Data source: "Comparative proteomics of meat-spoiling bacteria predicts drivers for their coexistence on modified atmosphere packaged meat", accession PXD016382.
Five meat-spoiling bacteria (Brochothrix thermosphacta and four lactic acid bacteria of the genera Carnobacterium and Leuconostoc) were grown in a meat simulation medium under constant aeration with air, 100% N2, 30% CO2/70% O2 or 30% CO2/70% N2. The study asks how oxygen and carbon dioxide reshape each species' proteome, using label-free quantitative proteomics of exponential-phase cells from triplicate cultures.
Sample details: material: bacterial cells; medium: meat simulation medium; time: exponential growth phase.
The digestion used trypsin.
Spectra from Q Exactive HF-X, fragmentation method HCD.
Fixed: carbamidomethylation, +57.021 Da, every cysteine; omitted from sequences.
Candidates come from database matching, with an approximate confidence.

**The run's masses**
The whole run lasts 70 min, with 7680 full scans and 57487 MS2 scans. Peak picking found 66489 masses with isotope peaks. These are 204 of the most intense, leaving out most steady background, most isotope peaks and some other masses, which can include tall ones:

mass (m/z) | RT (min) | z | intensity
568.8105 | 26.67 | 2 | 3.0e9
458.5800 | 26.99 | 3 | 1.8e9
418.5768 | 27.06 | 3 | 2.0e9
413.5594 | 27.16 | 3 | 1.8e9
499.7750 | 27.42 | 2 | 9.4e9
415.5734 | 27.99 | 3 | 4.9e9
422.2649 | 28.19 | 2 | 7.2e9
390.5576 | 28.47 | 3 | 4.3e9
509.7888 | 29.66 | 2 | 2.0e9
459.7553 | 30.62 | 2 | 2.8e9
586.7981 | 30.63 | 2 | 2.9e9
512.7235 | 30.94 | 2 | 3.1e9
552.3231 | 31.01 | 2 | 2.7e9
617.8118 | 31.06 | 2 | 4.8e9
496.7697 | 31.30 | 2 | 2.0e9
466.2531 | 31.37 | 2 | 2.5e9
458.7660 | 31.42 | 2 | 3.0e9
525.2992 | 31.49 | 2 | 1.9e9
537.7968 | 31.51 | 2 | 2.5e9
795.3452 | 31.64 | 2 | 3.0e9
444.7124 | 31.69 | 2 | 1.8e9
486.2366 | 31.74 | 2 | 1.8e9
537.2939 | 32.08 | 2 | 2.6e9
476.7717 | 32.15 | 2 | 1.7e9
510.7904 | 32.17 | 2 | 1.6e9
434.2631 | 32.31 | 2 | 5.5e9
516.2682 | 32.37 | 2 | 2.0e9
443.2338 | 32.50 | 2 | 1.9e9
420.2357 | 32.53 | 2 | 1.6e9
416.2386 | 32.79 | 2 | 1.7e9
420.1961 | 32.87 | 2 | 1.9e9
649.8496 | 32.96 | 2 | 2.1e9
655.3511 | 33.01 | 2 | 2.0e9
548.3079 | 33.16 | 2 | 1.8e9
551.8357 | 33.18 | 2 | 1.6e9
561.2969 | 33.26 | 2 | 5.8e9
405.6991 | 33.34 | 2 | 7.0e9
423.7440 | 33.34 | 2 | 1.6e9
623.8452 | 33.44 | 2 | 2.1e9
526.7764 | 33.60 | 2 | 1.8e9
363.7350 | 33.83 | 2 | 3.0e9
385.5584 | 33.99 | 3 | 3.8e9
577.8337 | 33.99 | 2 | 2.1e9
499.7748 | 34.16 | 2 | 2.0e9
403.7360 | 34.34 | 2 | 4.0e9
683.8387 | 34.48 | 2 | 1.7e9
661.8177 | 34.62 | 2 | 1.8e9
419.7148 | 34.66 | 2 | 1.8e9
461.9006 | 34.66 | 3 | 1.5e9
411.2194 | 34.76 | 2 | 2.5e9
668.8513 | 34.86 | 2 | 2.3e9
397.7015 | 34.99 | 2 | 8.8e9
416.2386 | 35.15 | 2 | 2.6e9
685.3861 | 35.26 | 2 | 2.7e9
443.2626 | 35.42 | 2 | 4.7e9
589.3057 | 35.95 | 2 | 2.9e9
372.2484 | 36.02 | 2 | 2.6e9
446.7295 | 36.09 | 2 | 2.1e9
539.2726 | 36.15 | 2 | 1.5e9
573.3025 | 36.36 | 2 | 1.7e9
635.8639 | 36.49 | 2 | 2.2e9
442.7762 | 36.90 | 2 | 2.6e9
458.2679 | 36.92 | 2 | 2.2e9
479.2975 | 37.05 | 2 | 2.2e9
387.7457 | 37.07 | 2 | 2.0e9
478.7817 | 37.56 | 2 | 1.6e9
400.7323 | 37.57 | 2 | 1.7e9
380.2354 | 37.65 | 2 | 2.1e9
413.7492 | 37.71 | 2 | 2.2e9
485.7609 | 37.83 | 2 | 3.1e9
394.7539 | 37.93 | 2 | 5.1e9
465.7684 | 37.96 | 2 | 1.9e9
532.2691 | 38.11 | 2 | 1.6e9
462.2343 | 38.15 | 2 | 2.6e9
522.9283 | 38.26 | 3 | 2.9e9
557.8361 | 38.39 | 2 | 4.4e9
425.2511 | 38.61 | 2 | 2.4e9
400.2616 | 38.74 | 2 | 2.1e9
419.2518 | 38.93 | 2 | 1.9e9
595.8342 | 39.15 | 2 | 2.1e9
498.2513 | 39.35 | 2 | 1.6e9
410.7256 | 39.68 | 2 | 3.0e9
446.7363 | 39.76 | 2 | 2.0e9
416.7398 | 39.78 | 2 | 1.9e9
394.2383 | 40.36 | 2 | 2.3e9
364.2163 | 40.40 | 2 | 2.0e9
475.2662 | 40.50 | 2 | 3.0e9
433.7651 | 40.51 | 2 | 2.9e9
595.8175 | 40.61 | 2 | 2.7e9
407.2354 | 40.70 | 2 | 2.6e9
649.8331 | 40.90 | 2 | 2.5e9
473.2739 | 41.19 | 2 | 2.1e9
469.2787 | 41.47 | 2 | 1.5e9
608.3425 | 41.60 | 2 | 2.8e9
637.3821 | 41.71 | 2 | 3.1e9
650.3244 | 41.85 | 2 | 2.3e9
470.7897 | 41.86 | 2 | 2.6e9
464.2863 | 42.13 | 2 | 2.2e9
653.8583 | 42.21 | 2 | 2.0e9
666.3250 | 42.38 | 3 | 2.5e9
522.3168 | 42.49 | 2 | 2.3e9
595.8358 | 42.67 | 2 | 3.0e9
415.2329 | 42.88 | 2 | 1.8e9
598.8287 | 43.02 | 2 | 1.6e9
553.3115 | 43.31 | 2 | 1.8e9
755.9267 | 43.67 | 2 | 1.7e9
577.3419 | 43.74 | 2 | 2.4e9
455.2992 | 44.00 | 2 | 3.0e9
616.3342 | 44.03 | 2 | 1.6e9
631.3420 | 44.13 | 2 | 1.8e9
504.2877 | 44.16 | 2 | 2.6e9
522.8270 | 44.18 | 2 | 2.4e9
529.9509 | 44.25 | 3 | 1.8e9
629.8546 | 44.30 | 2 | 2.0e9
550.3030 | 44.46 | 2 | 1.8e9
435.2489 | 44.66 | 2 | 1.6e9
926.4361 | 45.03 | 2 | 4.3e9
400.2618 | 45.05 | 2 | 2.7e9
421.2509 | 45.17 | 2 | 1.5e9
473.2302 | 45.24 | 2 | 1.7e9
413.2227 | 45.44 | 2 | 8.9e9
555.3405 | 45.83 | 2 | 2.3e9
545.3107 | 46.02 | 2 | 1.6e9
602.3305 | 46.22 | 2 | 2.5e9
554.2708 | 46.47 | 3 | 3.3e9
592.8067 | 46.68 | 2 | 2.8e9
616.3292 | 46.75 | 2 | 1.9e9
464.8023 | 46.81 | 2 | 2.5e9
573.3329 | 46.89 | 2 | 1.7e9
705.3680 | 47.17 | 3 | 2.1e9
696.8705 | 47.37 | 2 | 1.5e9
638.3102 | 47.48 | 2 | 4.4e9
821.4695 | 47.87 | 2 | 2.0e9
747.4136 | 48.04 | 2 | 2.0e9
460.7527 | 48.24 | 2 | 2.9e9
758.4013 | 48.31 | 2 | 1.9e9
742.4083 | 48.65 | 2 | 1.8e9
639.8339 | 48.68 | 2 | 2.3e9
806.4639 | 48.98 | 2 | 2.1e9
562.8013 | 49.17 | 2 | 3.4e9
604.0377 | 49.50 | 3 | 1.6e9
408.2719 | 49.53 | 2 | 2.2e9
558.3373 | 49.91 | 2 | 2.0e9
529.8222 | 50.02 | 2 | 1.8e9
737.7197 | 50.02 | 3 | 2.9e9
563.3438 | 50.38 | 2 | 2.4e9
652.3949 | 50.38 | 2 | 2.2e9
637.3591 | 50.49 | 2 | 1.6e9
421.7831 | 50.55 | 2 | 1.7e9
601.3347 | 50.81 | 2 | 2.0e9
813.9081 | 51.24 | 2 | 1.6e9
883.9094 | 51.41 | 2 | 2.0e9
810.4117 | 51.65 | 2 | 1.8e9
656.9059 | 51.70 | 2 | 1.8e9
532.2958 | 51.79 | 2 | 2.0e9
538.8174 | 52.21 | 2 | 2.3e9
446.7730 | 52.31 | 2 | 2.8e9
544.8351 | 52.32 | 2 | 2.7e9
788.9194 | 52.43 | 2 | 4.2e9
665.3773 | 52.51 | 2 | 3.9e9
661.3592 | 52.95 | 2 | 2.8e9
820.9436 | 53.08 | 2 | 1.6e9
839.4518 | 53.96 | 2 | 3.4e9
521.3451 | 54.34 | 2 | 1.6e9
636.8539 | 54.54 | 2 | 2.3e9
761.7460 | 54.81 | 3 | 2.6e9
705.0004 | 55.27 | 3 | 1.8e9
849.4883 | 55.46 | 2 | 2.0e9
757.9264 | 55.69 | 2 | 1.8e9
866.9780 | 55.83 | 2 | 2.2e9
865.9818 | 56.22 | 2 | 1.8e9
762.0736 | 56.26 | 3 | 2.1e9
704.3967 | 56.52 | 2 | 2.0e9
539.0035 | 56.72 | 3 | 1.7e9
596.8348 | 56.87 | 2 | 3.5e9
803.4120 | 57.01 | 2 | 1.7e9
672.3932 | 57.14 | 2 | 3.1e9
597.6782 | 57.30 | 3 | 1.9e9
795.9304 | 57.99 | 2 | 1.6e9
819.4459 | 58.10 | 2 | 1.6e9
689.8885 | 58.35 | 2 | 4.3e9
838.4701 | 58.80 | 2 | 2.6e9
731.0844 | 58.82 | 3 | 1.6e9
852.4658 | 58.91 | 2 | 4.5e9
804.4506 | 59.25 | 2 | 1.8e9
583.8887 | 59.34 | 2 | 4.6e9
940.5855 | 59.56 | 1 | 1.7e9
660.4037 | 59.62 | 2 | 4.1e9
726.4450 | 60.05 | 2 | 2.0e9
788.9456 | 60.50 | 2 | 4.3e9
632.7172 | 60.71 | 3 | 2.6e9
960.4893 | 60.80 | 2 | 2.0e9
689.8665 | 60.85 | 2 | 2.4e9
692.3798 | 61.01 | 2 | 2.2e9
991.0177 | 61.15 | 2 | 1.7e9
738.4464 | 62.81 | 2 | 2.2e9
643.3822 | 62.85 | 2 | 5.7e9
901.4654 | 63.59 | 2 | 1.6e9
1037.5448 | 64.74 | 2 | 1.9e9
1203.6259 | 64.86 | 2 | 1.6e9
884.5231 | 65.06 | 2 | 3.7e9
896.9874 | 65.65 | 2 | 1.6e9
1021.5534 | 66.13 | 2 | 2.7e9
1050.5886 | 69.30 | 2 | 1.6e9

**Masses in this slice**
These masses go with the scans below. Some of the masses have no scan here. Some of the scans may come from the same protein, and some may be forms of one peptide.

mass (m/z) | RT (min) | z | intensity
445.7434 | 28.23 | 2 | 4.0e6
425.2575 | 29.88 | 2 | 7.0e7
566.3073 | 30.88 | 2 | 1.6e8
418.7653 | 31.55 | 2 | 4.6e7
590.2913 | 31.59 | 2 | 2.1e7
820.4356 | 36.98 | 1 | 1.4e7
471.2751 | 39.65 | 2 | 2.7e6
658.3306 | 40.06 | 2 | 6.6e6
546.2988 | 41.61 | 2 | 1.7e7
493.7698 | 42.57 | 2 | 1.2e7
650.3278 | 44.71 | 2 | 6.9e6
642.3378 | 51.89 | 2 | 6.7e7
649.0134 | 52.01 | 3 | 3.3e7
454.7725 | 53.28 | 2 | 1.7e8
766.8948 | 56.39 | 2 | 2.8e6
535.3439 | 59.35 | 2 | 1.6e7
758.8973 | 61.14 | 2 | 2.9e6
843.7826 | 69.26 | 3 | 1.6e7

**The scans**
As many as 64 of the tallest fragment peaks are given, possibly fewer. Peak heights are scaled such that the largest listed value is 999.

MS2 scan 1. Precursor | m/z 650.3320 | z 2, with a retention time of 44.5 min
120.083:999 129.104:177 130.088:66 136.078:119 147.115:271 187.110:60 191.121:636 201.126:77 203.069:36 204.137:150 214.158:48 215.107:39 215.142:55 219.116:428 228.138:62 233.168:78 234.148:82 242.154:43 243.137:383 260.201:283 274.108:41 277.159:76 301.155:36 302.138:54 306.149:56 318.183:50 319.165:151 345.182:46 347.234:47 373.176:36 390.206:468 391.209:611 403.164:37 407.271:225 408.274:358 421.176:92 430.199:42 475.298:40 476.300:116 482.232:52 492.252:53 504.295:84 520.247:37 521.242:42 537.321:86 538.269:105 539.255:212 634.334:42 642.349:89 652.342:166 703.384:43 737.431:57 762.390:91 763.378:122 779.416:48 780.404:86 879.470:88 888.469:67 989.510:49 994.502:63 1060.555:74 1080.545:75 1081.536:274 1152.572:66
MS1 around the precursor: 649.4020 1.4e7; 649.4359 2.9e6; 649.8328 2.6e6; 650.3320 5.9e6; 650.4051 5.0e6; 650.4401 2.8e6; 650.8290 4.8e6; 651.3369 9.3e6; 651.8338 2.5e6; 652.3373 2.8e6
Hits:
#1 FASDVQLGYNGK with an M+1 precursor [fairly confident, 90%]
Protein: Phosphocarrier protein HPr (ptsH, A0A1D2KKG1)
Peaks accounted for:
| m/z | ion |
|---|---|
| 147.115 | y1 |
| 204.137 | y2 |
| 318.183 | y3 |
| 538.269 | y5 |
| 779.416 | y7 |
| 1080.545 | y10 |
| 219.116 | b2 |
| 306.149 | b3 |
| 421.176 | b4 |
| 520.247 | b5 |
| 129.104 | y1-H2O |
| 130.088 | y1-NH3 |
| 187.110 | y2-NH3 |
| 301.155 | y3-NH3 |
| 521.242 | y5-NH3 |
| 634.334 | y6-NH3 |
| 762.390 | y7-NH3 |
| 403.164 | b4-H2O |
| 191.121 | a2 |
| 492.252 | a5 |
| 203.069 | internal SD |
| 214.158 | internal QL-CO |
| 215.107 | internal DV |
| 228.138 | internal VQ |
| 242.154 | internal QL |
| 274.108 | internal ASD |
| 302.138 | internal SDV |
| 373.176 | internal ASDV |
| 430.199 | internal SDVQ |
| 120.083 | immonium F |
| 136.078 | immonium Y |

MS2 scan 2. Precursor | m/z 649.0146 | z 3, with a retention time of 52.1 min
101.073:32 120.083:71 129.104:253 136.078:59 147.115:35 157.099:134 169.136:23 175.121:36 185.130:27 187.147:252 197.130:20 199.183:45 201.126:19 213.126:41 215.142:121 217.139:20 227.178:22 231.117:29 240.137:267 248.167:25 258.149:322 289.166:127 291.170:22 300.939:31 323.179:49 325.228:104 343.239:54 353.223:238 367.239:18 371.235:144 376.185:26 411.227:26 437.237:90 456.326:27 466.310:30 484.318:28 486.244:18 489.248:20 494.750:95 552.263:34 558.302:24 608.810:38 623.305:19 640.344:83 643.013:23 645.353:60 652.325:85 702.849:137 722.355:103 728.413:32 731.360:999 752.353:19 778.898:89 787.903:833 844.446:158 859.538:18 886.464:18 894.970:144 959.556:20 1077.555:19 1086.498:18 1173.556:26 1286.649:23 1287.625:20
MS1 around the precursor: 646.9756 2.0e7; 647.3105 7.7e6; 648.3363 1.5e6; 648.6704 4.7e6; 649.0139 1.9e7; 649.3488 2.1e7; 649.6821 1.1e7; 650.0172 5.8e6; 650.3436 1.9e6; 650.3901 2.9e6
Hits:
#1 GVTIIGTSLDDIDRAENR [confident, 99%]
Protein: Carbamoyl phosphate synthase large chain (carB, A0A1D2LXX8)
Peaks accounted for:
| m/z | ion |
|---|---|
| 175.121 | y1 |
| 289.166 | y2 |
| 489.248 | y4 |
| 645.353 | y5 |
| 323.179 | y5 2+ |
| 437.237 | y7 2+ |
| 494.750 | y8 2+ |
| 552.263 | y9 2+ |
| 608.810 | y10 2+ |
| 652.325 | y11 2+ |
| 702.849 | y12 2+ |
| 731.360 | y13 2+ |
| 787.903 | y14 2+ |
| 844.446 | y15 2+ |
| 894.970 | y16 2+ |
| 157.099 | b2 |
| 258.149 | b3 |
| 371.235 | b4 |
| 484.318 | b5 |
| 1086.498 | y9-NH3 |
| 722.355 | y13-H2O 2+ |
| 778.898 | y14-H2O 2+ |
| 886.464 | y16-NH3 2+ |
| 240.137 | b3-H2O |
| 353.223 | b4-H2O |
| 466.310 | b5-H2O |
| 129.104 | a2 |
| 343.239 | a4 |
| 456.326 | a5 |
| 643.013 | precursor-H2O 3+ |
| 187.147 | internal TI-CO |
| 197.130 | internal TI-H2O |
| 199.183 | internal II-CO |
| 201.126 | internal VT |
| 215.142 | internal TI |
| 227.178 | internal II |

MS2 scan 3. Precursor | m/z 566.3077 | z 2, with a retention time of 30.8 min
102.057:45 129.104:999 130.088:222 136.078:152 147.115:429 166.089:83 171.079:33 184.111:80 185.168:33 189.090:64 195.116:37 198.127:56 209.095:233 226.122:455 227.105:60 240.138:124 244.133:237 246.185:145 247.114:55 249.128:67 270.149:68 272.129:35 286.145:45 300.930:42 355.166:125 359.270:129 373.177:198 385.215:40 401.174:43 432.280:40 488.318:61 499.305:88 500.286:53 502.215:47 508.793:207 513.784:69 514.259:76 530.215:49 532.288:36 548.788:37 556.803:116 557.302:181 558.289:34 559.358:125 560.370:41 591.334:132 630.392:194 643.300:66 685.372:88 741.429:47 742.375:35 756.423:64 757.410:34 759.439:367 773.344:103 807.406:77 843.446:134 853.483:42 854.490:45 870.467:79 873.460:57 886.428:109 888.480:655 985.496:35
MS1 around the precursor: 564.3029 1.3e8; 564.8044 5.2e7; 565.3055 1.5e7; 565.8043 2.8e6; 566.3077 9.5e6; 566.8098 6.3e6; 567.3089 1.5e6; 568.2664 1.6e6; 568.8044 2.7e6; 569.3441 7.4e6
Hits:
#1 DKEEAAELVK [confident, 99%]
Protein: Carbamoyl phosphate synthase large chain (carB, A0A1D2LXX8)
Peaks accounted for:
| m/z | ion |
|---|---|
| 147.115 | y1 |
| 246.185 | y2 |
| 359.270 | y3 |
| 488.318 | y4 |
| 559.358 | y5 |
| 630.392 | y6 |
| 759.439 | y7 |
| 888.480 | y8 |
| 508.793 | y9 2+ |
| 244.133 | b2 |
| 373.177 | b3 |
| 773.344 | b7 |
| 886.428 | b8 |
| 985.496 | b9 |
| 129.104 | y1-H2O |
| 130.088 | y1-NH3 |
| 741.429 | y7-H2O |
| 870.467 | y8-H2O |
| 226.122 | b2-H2O |
| 227.105 | b2-NH3 |
| 355.166 | b3-H2O |
| 557.302 | precursor-H2O 2+ |
| 272.129 | internal EAA |
| 385.215 | internal AAEL |
| 401.174 | internal EEAA |
| 102.057 | immonium E |

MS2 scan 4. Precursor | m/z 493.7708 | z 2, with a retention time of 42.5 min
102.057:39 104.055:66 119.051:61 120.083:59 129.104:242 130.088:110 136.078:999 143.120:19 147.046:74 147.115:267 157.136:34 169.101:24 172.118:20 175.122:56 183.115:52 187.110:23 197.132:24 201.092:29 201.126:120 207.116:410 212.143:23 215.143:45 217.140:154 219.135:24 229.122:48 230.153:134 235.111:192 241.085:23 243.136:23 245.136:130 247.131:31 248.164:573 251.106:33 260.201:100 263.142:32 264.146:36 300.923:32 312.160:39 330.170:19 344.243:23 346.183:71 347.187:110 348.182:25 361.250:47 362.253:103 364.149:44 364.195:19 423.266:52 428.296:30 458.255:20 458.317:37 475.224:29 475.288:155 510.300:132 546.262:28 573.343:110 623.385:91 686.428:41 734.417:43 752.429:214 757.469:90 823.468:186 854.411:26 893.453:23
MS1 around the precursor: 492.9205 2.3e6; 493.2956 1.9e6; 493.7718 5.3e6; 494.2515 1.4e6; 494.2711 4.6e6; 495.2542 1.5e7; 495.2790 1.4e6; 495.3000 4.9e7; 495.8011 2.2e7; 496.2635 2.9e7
Hits:
#1 YAEISYLK [confident, 99%]
Protein: 4-diphosphocytidyl-2-C-methyl-D-erythritol kinase (ispE, A0A1D2KTG8)
Peaks accounted for:
| m/z | ion |
|---|---|
| 147.115 | y1 |
| 260.201 | y2 |
| 423.266 | y3 |
| 510.300 | y4 |
| 623.385 | y5 |
| 752.429 | y6 |
| 823.468 | y7 |
| 235.111 | b2 |
| 129.104 | y1-H2O |
| 130.088 | y1-NH3 |
| 734.417 | y6-H2O |
| 546.262 | b5-H2O |
| 207.116 | a2 |
| 183.115 | internal IS-H2O |
| 201.092 | internal AE |
| 201.126 | internal IS |
| 215.143 | internal EI-CO |
| 243.136 | internal EI |
| 251.106 | internal SY |
| 312.160 | internal EIS-H2O |
| 330.170 | internal EIS |
| 346.183 | internal ISY-H2O |
| 364.195 | internal ISY |
| 102.057 | immonium E |
| 136.078 | immonium Y |

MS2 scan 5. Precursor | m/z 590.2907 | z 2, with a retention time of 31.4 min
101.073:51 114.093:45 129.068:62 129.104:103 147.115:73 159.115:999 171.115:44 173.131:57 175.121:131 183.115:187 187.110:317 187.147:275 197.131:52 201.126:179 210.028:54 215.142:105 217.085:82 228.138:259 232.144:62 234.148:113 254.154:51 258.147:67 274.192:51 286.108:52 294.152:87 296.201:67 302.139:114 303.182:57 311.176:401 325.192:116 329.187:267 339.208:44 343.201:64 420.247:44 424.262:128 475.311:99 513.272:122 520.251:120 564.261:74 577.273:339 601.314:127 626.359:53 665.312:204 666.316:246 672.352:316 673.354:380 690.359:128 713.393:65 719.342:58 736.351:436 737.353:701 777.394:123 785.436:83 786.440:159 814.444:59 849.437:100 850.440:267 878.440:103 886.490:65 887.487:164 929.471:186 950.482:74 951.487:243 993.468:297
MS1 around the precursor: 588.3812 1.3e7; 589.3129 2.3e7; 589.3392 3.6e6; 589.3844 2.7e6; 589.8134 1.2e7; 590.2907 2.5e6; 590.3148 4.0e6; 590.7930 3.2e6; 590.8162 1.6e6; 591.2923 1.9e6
Hits:
#1 SVDTSLGPEM[Oxidation]K [confident, 99%]
Protein: Carbamoyl phosphate synthase large chain (carB, A0A1D2LXX8)
Peaks accounted for:
| m/z | ion |
|---|---|
| 147.115 | y1 |
| 294.152 | y2 |
| 520.251 | y4 |
| 577.273 | y5 |
| 690.359 | y6 |
| 777.394 | y7 |
| 878.440 | y8 |
| 993.468 | y9 |
| 187.110 | b2 |
| 302.139 | b3 |
| 129.104 | y1-H2O |
| 513.272 | y5-CH4SO |
| 626.359 | y6-CH4SO |
| 672.352 | y6-H2O |
| 713.393 | y7-CH4SO |
| 814.444 | y8-CH4SO |
| 929.471 | y9-CH4SO |
| 159.115 | a2 |
| 258.147 | internal SLG |
Further peaks fit a co-eluting peptide: GAVTIATNM[Oxidation]AGR (2+, m/z 589.31): b2 129.068, y1 175.121, b3 228.138, y2 232.144, y3 303.182, b4 329.187, y5 564.261, y6 665.312, y7 736.351, y8 849.437, y9 950.482

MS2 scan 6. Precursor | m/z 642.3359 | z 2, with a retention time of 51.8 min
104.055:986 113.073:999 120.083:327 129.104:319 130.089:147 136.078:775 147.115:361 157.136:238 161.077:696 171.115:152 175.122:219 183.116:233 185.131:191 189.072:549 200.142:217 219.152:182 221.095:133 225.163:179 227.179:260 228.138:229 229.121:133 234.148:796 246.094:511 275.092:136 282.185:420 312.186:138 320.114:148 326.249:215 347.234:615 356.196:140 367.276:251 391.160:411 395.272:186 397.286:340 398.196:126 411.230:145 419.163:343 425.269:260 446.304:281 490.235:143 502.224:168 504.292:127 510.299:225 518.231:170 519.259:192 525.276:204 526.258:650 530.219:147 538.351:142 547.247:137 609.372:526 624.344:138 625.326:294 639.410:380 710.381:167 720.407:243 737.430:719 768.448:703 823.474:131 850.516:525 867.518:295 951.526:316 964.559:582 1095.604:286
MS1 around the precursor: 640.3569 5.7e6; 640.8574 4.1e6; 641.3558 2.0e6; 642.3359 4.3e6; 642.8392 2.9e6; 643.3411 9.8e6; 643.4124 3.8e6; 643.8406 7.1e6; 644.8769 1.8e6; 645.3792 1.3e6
Hits:
#1 GMMNIQYVISK [confident, 99%]
Protein: Carbamoyl phosphate synthase large chain (carB, A0A1D2LXX8)
Peaks accounted for:
| m/z | ion |
|---|---|
| 147.115 | y1 |
| 234.148 | y2 |
| 347.234 | y3 |
| 446.304 | y4 |
| 609.372 | y5 |
| 737.430 | y6 |
| 850.516 | y7 |
| 964.559 | y8 |
| 1095.604 | y9 |
| 189.072 | b2 |
| 320.114 | b3 |
| 547.247 | b5 |
| 129.104 | y1-H2O |
| 130.089 | y1-NH3 |
| 720.407 | y6-NH3 |
| 530.219 | b5-NH3 |
| 161.077 | a2 |
| 200.142 | internal NI-CO |
| 228.138 | internal NI |
| 246.094 | internal MN |
| 356.196 | internal NIQ |
| 504.292 | internal IQYV |
| 104.055 | immonium M |
| 136.078 | immonium Y |

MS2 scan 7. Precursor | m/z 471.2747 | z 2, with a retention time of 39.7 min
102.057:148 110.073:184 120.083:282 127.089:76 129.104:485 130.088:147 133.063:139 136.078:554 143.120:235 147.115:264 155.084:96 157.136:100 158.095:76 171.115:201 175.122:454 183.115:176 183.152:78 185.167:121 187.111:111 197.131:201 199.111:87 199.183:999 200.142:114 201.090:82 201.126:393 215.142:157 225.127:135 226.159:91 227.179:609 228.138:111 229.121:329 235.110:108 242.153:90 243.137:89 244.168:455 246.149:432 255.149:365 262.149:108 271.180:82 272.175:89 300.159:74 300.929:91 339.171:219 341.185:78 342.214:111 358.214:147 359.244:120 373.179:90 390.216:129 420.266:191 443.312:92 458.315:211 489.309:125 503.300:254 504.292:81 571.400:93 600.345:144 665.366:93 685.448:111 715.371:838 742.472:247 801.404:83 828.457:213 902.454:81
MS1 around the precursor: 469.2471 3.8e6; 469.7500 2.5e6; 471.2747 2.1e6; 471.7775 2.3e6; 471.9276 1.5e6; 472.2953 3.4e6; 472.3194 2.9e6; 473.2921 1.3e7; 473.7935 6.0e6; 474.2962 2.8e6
Hits:
#1 IIDLENPK [confident, 99%]
Protein: Carbamoyl phosphate synthase large chain (carB, A0A1D2LXX8)
Peaks accounted for:
| m/z | ion |
|---|---|
| 147.115 | y1 |
| 244.168 | y2 |
| 358.214 | y3 |
| 600.345 | y5 |
| 715.371 | y6 |
| 828.457 | y7 |
| 227.179 | b2 |
| 129.104 | y1-H2O |
| 130.088 | y1-NH3 |
| 226.159 | y2-H2O |
| 341.185 | y3-NH3 |
| 199.183 | a2 |
| 102.057 | immonium E |

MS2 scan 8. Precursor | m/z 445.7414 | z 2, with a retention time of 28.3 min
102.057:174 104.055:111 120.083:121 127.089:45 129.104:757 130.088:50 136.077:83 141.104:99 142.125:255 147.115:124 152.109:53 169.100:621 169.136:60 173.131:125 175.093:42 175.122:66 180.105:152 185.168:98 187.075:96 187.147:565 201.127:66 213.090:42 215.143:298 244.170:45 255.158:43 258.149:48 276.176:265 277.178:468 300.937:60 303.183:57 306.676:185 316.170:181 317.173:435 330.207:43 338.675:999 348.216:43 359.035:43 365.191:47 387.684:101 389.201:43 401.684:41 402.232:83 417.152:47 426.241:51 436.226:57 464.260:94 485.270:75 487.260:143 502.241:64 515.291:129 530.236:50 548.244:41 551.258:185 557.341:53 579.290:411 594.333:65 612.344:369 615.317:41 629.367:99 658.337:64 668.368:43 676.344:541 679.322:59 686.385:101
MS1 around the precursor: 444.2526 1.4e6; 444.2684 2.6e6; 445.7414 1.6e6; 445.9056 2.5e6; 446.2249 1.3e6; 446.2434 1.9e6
Hits: no reliable match

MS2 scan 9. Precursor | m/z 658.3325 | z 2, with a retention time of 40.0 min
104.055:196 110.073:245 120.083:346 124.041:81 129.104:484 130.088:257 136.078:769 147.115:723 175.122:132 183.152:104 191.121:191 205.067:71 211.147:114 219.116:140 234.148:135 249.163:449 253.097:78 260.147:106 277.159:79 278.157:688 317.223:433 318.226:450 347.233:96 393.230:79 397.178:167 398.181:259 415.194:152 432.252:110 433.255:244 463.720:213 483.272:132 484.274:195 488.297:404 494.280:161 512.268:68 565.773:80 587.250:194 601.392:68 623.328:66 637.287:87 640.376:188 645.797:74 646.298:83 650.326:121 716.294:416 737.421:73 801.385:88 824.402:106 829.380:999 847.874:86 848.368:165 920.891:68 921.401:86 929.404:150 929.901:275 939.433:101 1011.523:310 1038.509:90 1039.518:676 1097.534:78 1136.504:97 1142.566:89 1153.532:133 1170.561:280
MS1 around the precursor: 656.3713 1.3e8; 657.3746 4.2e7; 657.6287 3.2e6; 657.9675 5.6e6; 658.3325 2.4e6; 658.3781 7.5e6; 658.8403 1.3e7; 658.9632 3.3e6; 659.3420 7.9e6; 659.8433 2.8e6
Relative to scan 6, this peptide measures about 31.99 Da heavier. Recurring here: scan 6's y1, y2 and y3.
Hits:
#1 GM[Oxidation]M[Oxidation]NIQYVISK [confident, 99%]
Protein: Carbamoyl phosphate synthase large chain (carB, A0A1D2LXX8)
Peaks accounted for:
| m/z | ion |
|---|---|
| 147.115 | y1 |
| 234.148 | y2 |
| 347.233 | y3 |
| 205.067 | b2 |
| 129.104 | y1-H2O |
| 130.088 | y1-NH3 |
| 104.055 | immonium M |
| 136.078 | immonium Y |
Further peaks fit a co-eluting peptide: REEGDELPIMK (2+, m/z 658.84): y2 278.157, y4 488.297, b5 587.250, b6 716.294, b7 829.380, b9 1039.518, b10 1170.561

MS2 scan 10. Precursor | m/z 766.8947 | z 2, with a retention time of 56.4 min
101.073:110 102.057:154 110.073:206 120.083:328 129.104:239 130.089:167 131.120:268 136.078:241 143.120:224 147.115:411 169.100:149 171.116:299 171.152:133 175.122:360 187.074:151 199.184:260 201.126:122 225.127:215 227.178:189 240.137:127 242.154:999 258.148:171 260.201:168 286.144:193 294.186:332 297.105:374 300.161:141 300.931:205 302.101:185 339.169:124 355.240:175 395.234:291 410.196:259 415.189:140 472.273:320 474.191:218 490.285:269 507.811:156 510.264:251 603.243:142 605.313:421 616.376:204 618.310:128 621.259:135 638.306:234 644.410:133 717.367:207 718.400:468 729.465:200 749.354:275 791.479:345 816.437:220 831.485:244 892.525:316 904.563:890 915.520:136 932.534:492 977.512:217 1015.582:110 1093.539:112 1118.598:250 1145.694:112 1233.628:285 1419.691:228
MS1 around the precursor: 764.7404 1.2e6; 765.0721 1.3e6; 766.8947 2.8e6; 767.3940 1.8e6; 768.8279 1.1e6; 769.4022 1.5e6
Hits:
#1 IGEDGETLIDW[Oxidation]IR [leaning, 75%]
#2 other [doubtful, 25%]
Protein: Carbamoyl phosphate synthase large chain (carB, A0A1D2LXX8), if the peptide is right
Peaks accounted for:
| m/z | ion |
|---|---|
| 175.122 | y1 |
| 490.285 | y3 |
| 605.313 | y4 |
| 718.400 | y5 |
| 831.485 | y6 |
| 932.534 | y7 |
| 1118.598 | y9 |
| 1233.628 | y10 |
| 1419.691 | y12 |
| 171.116 | b2 |
| 300.161 | b3 |
| 415.189 | b4 |
| 472.273 | y3-H2O |
| 143.120 | a2 |
| 302.101 | internal GED |
| 102.057 | immonium E |

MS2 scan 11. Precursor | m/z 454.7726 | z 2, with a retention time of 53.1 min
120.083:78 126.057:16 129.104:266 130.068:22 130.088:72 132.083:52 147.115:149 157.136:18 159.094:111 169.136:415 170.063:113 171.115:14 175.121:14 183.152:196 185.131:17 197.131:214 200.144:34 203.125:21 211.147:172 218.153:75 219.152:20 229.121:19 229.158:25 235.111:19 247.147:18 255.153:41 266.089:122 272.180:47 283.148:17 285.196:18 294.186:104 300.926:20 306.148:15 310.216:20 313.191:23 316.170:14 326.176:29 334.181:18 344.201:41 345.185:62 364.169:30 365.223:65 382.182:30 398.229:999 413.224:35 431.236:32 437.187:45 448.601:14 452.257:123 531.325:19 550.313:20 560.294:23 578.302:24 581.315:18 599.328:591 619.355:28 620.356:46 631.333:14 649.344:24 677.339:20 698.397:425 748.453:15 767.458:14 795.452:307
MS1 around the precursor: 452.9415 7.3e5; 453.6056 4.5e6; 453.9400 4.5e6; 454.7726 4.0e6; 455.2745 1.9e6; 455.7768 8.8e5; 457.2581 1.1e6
Hits:
#1 LPVFSFAK [confident, 99%]
Protein: Carbamoyl phosphate synthase large chain (carB, A0A1D2LXX8)
Peaks accounted for:
| m/z | ion |
|---|---|
| 147.115 | y1 |
| 218.153 | y2 |
| 365.223 | y3 |
| 452.257 | y4 |
| 599.328 | y5 |
| 698.397 | y6 |
| 795.452 | y7 |
| 398.229 | y7 2+ |
| 211.147 | b2 |
| 310.216 | b3 |
| 129.104 | y1-H2O |
| 130.088 | y1-NH3 |
| 200.144 | y2-H2O |
| 581.315 | y5-H2O |
| 183.152 | a2 |
| 169.136 | internal PV-CO |
| 197.131 | internal PV |
| 219.152 | internal VF-CO |
| 235.111 | internal FS |
| 247.147 | internal VF |
| 306.148 | internal SFA |
| 316.170 | internal VFS-H2O |
| 334.181 | internal VFS |
| 344.201 | internal PVF |
| 364.169 | internal FSF-H2O |
| 382.182 | internal FSF |
| 431.236 | internal PVFS |
| 578.302 | internal PVFSF |
| 649.344 | internal PVFSFA |
| 120.083 | immonium F |

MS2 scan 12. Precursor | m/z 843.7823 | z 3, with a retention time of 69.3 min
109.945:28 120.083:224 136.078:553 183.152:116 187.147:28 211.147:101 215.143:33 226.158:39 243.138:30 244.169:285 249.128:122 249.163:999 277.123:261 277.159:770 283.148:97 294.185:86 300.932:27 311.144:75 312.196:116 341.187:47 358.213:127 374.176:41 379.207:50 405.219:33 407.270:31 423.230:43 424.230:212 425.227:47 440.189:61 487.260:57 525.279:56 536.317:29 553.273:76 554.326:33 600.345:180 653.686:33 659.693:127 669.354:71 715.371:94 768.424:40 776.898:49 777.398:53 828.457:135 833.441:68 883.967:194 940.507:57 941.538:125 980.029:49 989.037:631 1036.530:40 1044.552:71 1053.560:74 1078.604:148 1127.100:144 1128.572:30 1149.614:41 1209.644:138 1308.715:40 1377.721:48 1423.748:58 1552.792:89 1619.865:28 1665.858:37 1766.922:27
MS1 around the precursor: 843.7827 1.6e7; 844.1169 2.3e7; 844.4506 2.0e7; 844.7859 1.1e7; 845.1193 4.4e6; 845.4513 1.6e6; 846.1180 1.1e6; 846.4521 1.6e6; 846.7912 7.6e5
Relative to scan 7, this peptide measures about 1587.79 Da heavier. Recurring here: scan 7's y2, y3, y5, y6 and y7.
Hits:
#1 LYFEPLTIEDVMHIIDLENPK [confident, 99%]
Protein: Carbamoyl phosphate synthase large chain (carB, A0A1D2LXX8)
Peaks accounted for:
| m/z | ion |
|---|---|
| 244.169 | y2 |
| 358.213 | y3 |
| 487.260 | y4 |
| 600.345 | y5 |
| 715.371 | y6 |
| 828.457 | y7 |
| 941.538 | y8 |
| 1078.604 | y9 |
| 1209.644 | y10 |
| 1308.715 | y11 |
| 1423.748 | y12 |
| 1552.792 | y13 |
| 776.898 | y13 2+ |
| 833.441 | y14 2+ |
| 1766.922 | y15 |
| 883.967 | y15 2+ |
| 940.507 | y16 2+ |
| 989.037 | y17 2+ |
| 1053.560 | y18 2+ |
| 1127.100 | y19 2+ |
| 277.159 | b2 |
| 424.230 | b3 |
| 553.273 | b4 |
| 226.158 | y2-H2O |
| 341.187 | y3-NH3 |
| 980.029 | y17-H2O 2+ |
| 1044.552 | y18-H2O 2+ |
| 249.163 | a2 |
| 525.279 | a4 |
| 183.152 | internal PL-CO |
| 187.147 | internal LT-CO |
| 211.147 | internal PL |
| 215.143 | internal LT |
| 243.138 | internal IE |
| 249.128 | internal FE-CO |
| 277.123 | internal FE |
| 283.148 | internal YF-CO |
| 294.185 | internal PLT-H2O |
| 311.144 | internal YF |
| 312.196 | internal PLT |
| 374.176 | internal FEP |
| 440.189 | internal YFE |
| 554.326 | internal PLTIE |
| 669.354 | internal PLTIED |
| 120.083 | immonium F |
| 136.078 | immonium Y |
| 777.398 | y13 2+ isotope |

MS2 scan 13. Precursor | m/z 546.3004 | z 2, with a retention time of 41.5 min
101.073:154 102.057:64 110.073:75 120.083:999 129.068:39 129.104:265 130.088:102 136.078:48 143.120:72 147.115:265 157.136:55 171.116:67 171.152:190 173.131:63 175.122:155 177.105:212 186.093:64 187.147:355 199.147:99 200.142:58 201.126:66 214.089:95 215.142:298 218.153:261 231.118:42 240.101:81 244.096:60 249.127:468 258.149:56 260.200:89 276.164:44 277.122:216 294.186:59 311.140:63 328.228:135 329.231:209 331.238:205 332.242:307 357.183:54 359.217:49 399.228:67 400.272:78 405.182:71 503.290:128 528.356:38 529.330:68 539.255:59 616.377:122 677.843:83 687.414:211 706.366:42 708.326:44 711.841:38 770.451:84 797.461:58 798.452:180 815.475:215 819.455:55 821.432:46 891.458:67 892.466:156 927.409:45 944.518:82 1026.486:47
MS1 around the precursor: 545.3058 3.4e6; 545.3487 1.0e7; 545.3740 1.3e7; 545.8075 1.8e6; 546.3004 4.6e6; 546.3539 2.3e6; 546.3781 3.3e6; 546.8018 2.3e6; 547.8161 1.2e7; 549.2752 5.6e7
Hits:
#1 FEQALNELK [confident, 99%]
Protein: Carbamoyl phosphate synthase large chain (carB, A0A1D2LXX8)
Peaks accounted for:
| m/z | ion |
|---|---|
| 147.115 | y1 |
| 260.200 | y2 |
| 503.290 | y4 |
| 616.377 | y5 |
| 687.414 | y6 |
| 815.475 | y7 |
| 944.518 | y8 |
| 277.122 | b2 |
| 405.182 | b3 |
| 129.104 | y1-H2O |
| 130.088 | y1-NH3 |
| 797.461 | y7-H2O |
| 798.452 | y7-NH3 |
| 249.127 | a2 |
| 357.183 | internal LNE |
| 101.073 | immonium Q |
| 102.057 | immonium E |
| 120.083 | immonium F |

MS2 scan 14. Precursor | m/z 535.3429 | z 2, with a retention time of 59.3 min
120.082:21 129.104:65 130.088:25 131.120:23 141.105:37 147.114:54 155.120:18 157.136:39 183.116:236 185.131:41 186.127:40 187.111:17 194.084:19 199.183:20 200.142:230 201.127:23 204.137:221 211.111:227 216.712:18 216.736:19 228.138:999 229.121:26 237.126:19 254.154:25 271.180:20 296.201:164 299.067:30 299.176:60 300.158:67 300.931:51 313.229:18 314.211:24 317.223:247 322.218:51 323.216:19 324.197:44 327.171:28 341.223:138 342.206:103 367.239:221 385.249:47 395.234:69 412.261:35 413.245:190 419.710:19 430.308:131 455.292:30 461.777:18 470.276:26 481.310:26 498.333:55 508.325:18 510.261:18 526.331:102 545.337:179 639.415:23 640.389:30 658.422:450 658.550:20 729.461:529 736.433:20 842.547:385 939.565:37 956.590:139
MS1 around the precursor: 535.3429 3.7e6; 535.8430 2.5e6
Hits:
#1 LNLALDILGK [confident, 99%]
Protein: 4-diphosphocytidyl-2-C-methyl-D-erythritol kinase (ispE, A0A1D2KTG8)
Peaks accounted for:
| m/z | ion |
|---|---|
| 147.114 | y1 |
| 204.137 | y2 |
| 317.223 | y3 |
| 430.308 | y4 |
| 545.337 | y5 |
| 658.422 | y6 |
| 729.461 | y7 |
| 842.547 | y8 |
| 956.590 | y9 |
| 228.138 | b2 |
| 341.223 | b3 |
| 412.261 | b4 |
| 129.104 | y1-H2O |
| 130.088 | y1-NH3 |
| 186.127 | y2-H2O |
| 187.111 | y2-NH3 |
| 939.565 | y9-NH3 |
| 211.111 | b2-NH3 |
| 323.216 | b3-H2O |
| 324.197 | b3-NH3 |
| 395.234 | b4-NH3 |
| 508.325 | b5-NH3 |
| 736.433 | b7-NH3 |
| 200.142 | a2 |
| 313.229 | a3 |
| 526.331 | precursor-H2O 2+ |
| 157.136 | internal LA-CO |
| 185.131 | internal LA |
| 201.127 | internal LD-CO |
| 229.121 | internal LD |
| 299.176 | internal NLA |
| 300.158 | internal ALD |
| 342.206 | internal LDI |
| 413.245 | internal LALD |
| 455.292 | internal LDIL |

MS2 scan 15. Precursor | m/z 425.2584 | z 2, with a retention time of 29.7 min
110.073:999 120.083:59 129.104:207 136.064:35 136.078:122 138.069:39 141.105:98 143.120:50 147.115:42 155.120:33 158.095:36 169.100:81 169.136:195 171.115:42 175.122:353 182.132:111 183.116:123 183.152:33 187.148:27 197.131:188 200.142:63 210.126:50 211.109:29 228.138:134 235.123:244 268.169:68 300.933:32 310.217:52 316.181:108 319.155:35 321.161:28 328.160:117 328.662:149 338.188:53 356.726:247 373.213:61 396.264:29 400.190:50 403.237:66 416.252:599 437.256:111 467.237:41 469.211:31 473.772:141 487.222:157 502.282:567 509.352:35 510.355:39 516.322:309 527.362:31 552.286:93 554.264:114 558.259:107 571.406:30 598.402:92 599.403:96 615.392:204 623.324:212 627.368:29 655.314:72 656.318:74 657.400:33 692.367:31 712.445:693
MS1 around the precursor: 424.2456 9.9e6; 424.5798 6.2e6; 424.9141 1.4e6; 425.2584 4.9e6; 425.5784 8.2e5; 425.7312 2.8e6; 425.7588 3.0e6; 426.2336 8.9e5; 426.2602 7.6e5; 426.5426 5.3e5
Hits:
#1 HPVLIDR [confident, 99%]
Protein: Carbamoyl phosphate synthase large chain (carB, A0A1D2LXX8)
Peaks accounted for:
| m/z | ion |
|---|---|
| 175.122 | y1 |
| 403.237 | y3 |
| 516.322 | y4 |
| 615.392 | y5 |
| 712.445 | y6 |
| 356.726 | y6 2+ |
| 235.123 | b2 |
| 158.095 | y1-NH3 |
| 316.181 | b3-H2O |
| 416.252 | precursor-H2O 2+ |
| 169.136 | internal PV-CO |
| 197.131 | internal PV |
| 310.217 | internal PVL |
| 110.073 | immonium H |

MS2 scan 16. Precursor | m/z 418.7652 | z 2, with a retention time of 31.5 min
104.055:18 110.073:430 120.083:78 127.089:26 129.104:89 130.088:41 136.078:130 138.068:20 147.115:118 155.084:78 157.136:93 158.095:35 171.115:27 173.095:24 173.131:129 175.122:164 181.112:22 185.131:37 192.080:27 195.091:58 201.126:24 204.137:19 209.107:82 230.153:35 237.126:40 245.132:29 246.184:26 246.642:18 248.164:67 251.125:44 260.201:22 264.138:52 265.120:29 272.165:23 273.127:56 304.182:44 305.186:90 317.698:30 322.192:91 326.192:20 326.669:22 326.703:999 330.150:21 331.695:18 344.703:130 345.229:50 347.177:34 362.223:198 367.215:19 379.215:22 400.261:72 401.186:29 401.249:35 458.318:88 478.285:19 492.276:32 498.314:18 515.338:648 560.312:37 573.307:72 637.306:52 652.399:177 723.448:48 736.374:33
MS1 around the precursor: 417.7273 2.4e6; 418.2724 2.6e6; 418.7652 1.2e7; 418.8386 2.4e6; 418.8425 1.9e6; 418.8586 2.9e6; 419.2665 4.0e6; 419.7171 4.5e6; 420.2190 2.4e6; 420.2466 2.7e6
Hits:
#1 LAHGLGIR [confident, 99%]
Protein: Carbamoyl phosphate synthase large chain (carB, A0A1D2LXX8)
Peaks accounted for:
| m/z | ion |
|---|---|
| 175.122 | y1 |
| 345.229 | y3 |
| 458.318 | y4 |
| 515.338 | y5 |
| 652.399 | y6 |
| 326.703 | y6 2+ |
| 362.223 | y7 2+ |
| 185.131 | b2 |
| 322.192 | b3 |
| 379.215 | b4 |
| 158.095 | y1-NH3 |
| 498.314 | y5-NH3 |
| 304.182 | b3-H2O |
| 157.136 | a2 |
| 171.115 | internal GL |
| 181.112 | internal AH-CO |
| 195.091 | internal HG |
| 209.107 | internal AH |
| 110.073 | immonium H |

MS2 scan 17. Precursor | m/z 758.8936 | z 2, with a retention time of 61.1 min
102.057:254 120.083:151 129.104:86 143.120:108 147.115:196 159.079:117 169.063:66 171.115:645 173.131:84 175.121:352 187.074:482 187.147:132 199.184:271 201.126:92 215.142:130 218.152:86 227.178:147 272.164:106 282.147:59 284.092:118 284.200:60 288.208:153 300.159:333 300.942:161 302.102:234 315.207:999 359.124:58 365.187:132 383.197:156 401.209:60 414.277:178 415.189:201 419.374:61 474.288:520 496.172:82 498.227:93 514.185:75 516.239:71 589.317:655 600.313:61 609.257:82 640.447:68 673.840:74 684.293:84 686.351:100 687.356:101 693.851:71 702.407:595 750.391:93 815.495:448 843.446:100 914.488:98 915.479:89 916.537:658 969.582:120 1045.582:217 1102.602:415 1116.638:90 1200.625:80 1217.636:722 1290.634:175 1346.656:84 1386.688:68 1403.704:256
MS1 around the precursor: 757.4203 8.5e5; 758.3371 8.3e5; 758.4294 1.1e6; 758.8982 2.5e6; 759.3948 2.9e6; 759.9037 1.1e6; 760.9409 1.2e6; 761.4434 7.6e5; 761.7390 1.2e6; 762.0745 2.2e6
Hits:
#1 IGEDGETLIDWIR [confident, 99%]
Protein: Carbamoyl phosphate synthase large chain (carB, A0A1D2LXX8)
Peaks accounted for:
| m/z | ion |
|---|---|
| 175.121 | y1 |
| 288.208 | y2 |
| 474.288 | y3 |
| 589.317 | y4 |
| 702.407 | y5 |
| 815.495 | y6 |
| 916.537 | y7 |
| 1045.582 | y8 |
| 1102.602 | y9 |
| 1217.636 | y10 |
| 673.840 | y11 2+ |
| 1403.704 | y12 |
| 171.115 | b2 |
| 300.159 | b3 |
| 415.189 | b4 |
| 600.313 | y10-H2O 2+ |
| 1386.688 | y12-NH3 |
| 282.147 | b3-H2O |
| 684.293 | b7-H2O |
| 143.120 | a2 |
| 272.164 | a3 |
| 750.391 | precursor-NH3 2+ |
| 159.079 | internal GE-CO |
| 169.063 | internal GE-H2O |
| 187.074 | internal GE |
| 187.147 | internal TL-CO |
| 199.184 | internal LI-CO |
| 215.142 | internal TL |
| 227.178 | internal LI |
| 284.092 | internal GED-H2O |
| 302.102 | internal GED |
| 359.124 | internal GEDG |
| 401.209 | internal GETL |
| 102.057 | immonium E |

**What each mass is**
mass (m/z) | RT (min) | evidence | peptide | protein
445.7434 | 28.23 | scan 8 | unassigned | -
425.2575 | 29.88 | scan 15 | HPVLIDR | carB
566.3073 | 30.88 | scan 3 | DKEEAAELVK | carB
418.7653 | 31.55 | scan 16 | LAHGLGIR | carB
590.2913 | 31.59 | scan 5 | SVDTSLGPEM[Oxidation]K | carB
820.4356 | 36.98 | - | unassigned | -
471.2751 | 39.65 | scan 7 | IIDLENPK | carB
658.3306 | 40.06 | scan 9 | GM[Oxidation]M[Oxidation]NIQYVISK | carB
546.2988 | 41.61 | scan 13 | FEQALNELK | carB
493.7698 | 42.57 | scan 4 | YAEISYLK | ispE
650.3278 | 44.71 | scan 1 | FASDVQLGYNGK with an M+1 precursor | ptsH
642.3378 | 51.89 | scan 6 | GMMNIQYVISK | carB
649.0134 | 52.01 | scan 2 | GVTIIGTSLDDIDRAENR | carB
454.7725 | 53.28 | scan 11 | LPVFSFAK | carB
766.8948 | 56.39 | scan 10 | IGEDGETLIDW[Oxidation]IR (uncertain) | carB, if the peptide is right
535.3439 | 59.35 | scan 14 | LNLALDILGK | ispE
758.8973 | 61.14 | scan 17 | IGEDGETLIDWIR | carB
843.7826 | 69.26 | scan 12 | LYFEPLTIEDVMHIIDLENPK | carB

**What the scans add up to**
- Scans 2, 3, 5, 6, 7, 9, 11, 12, 13, 15, 16 and 17: 11 peptides of Carbamoyl phosphate synthase large chain (carB, A0A1D2LXX8). These scans cover residues 608-628, 650-667, 670-678, 740-746, 807-825, 885-892, 895-905, 946-955 and 987-999 of its 1058 residues. Scan 10 may belong here too.
- Scans 4 and 14: 2 peptides of 4-diphosphocytidyl-2-C-methyl-D-erythritol kinase (ispE, A0A1D2KTG8). These scans cover residues 11-20 and 225-232 of its 287 residues.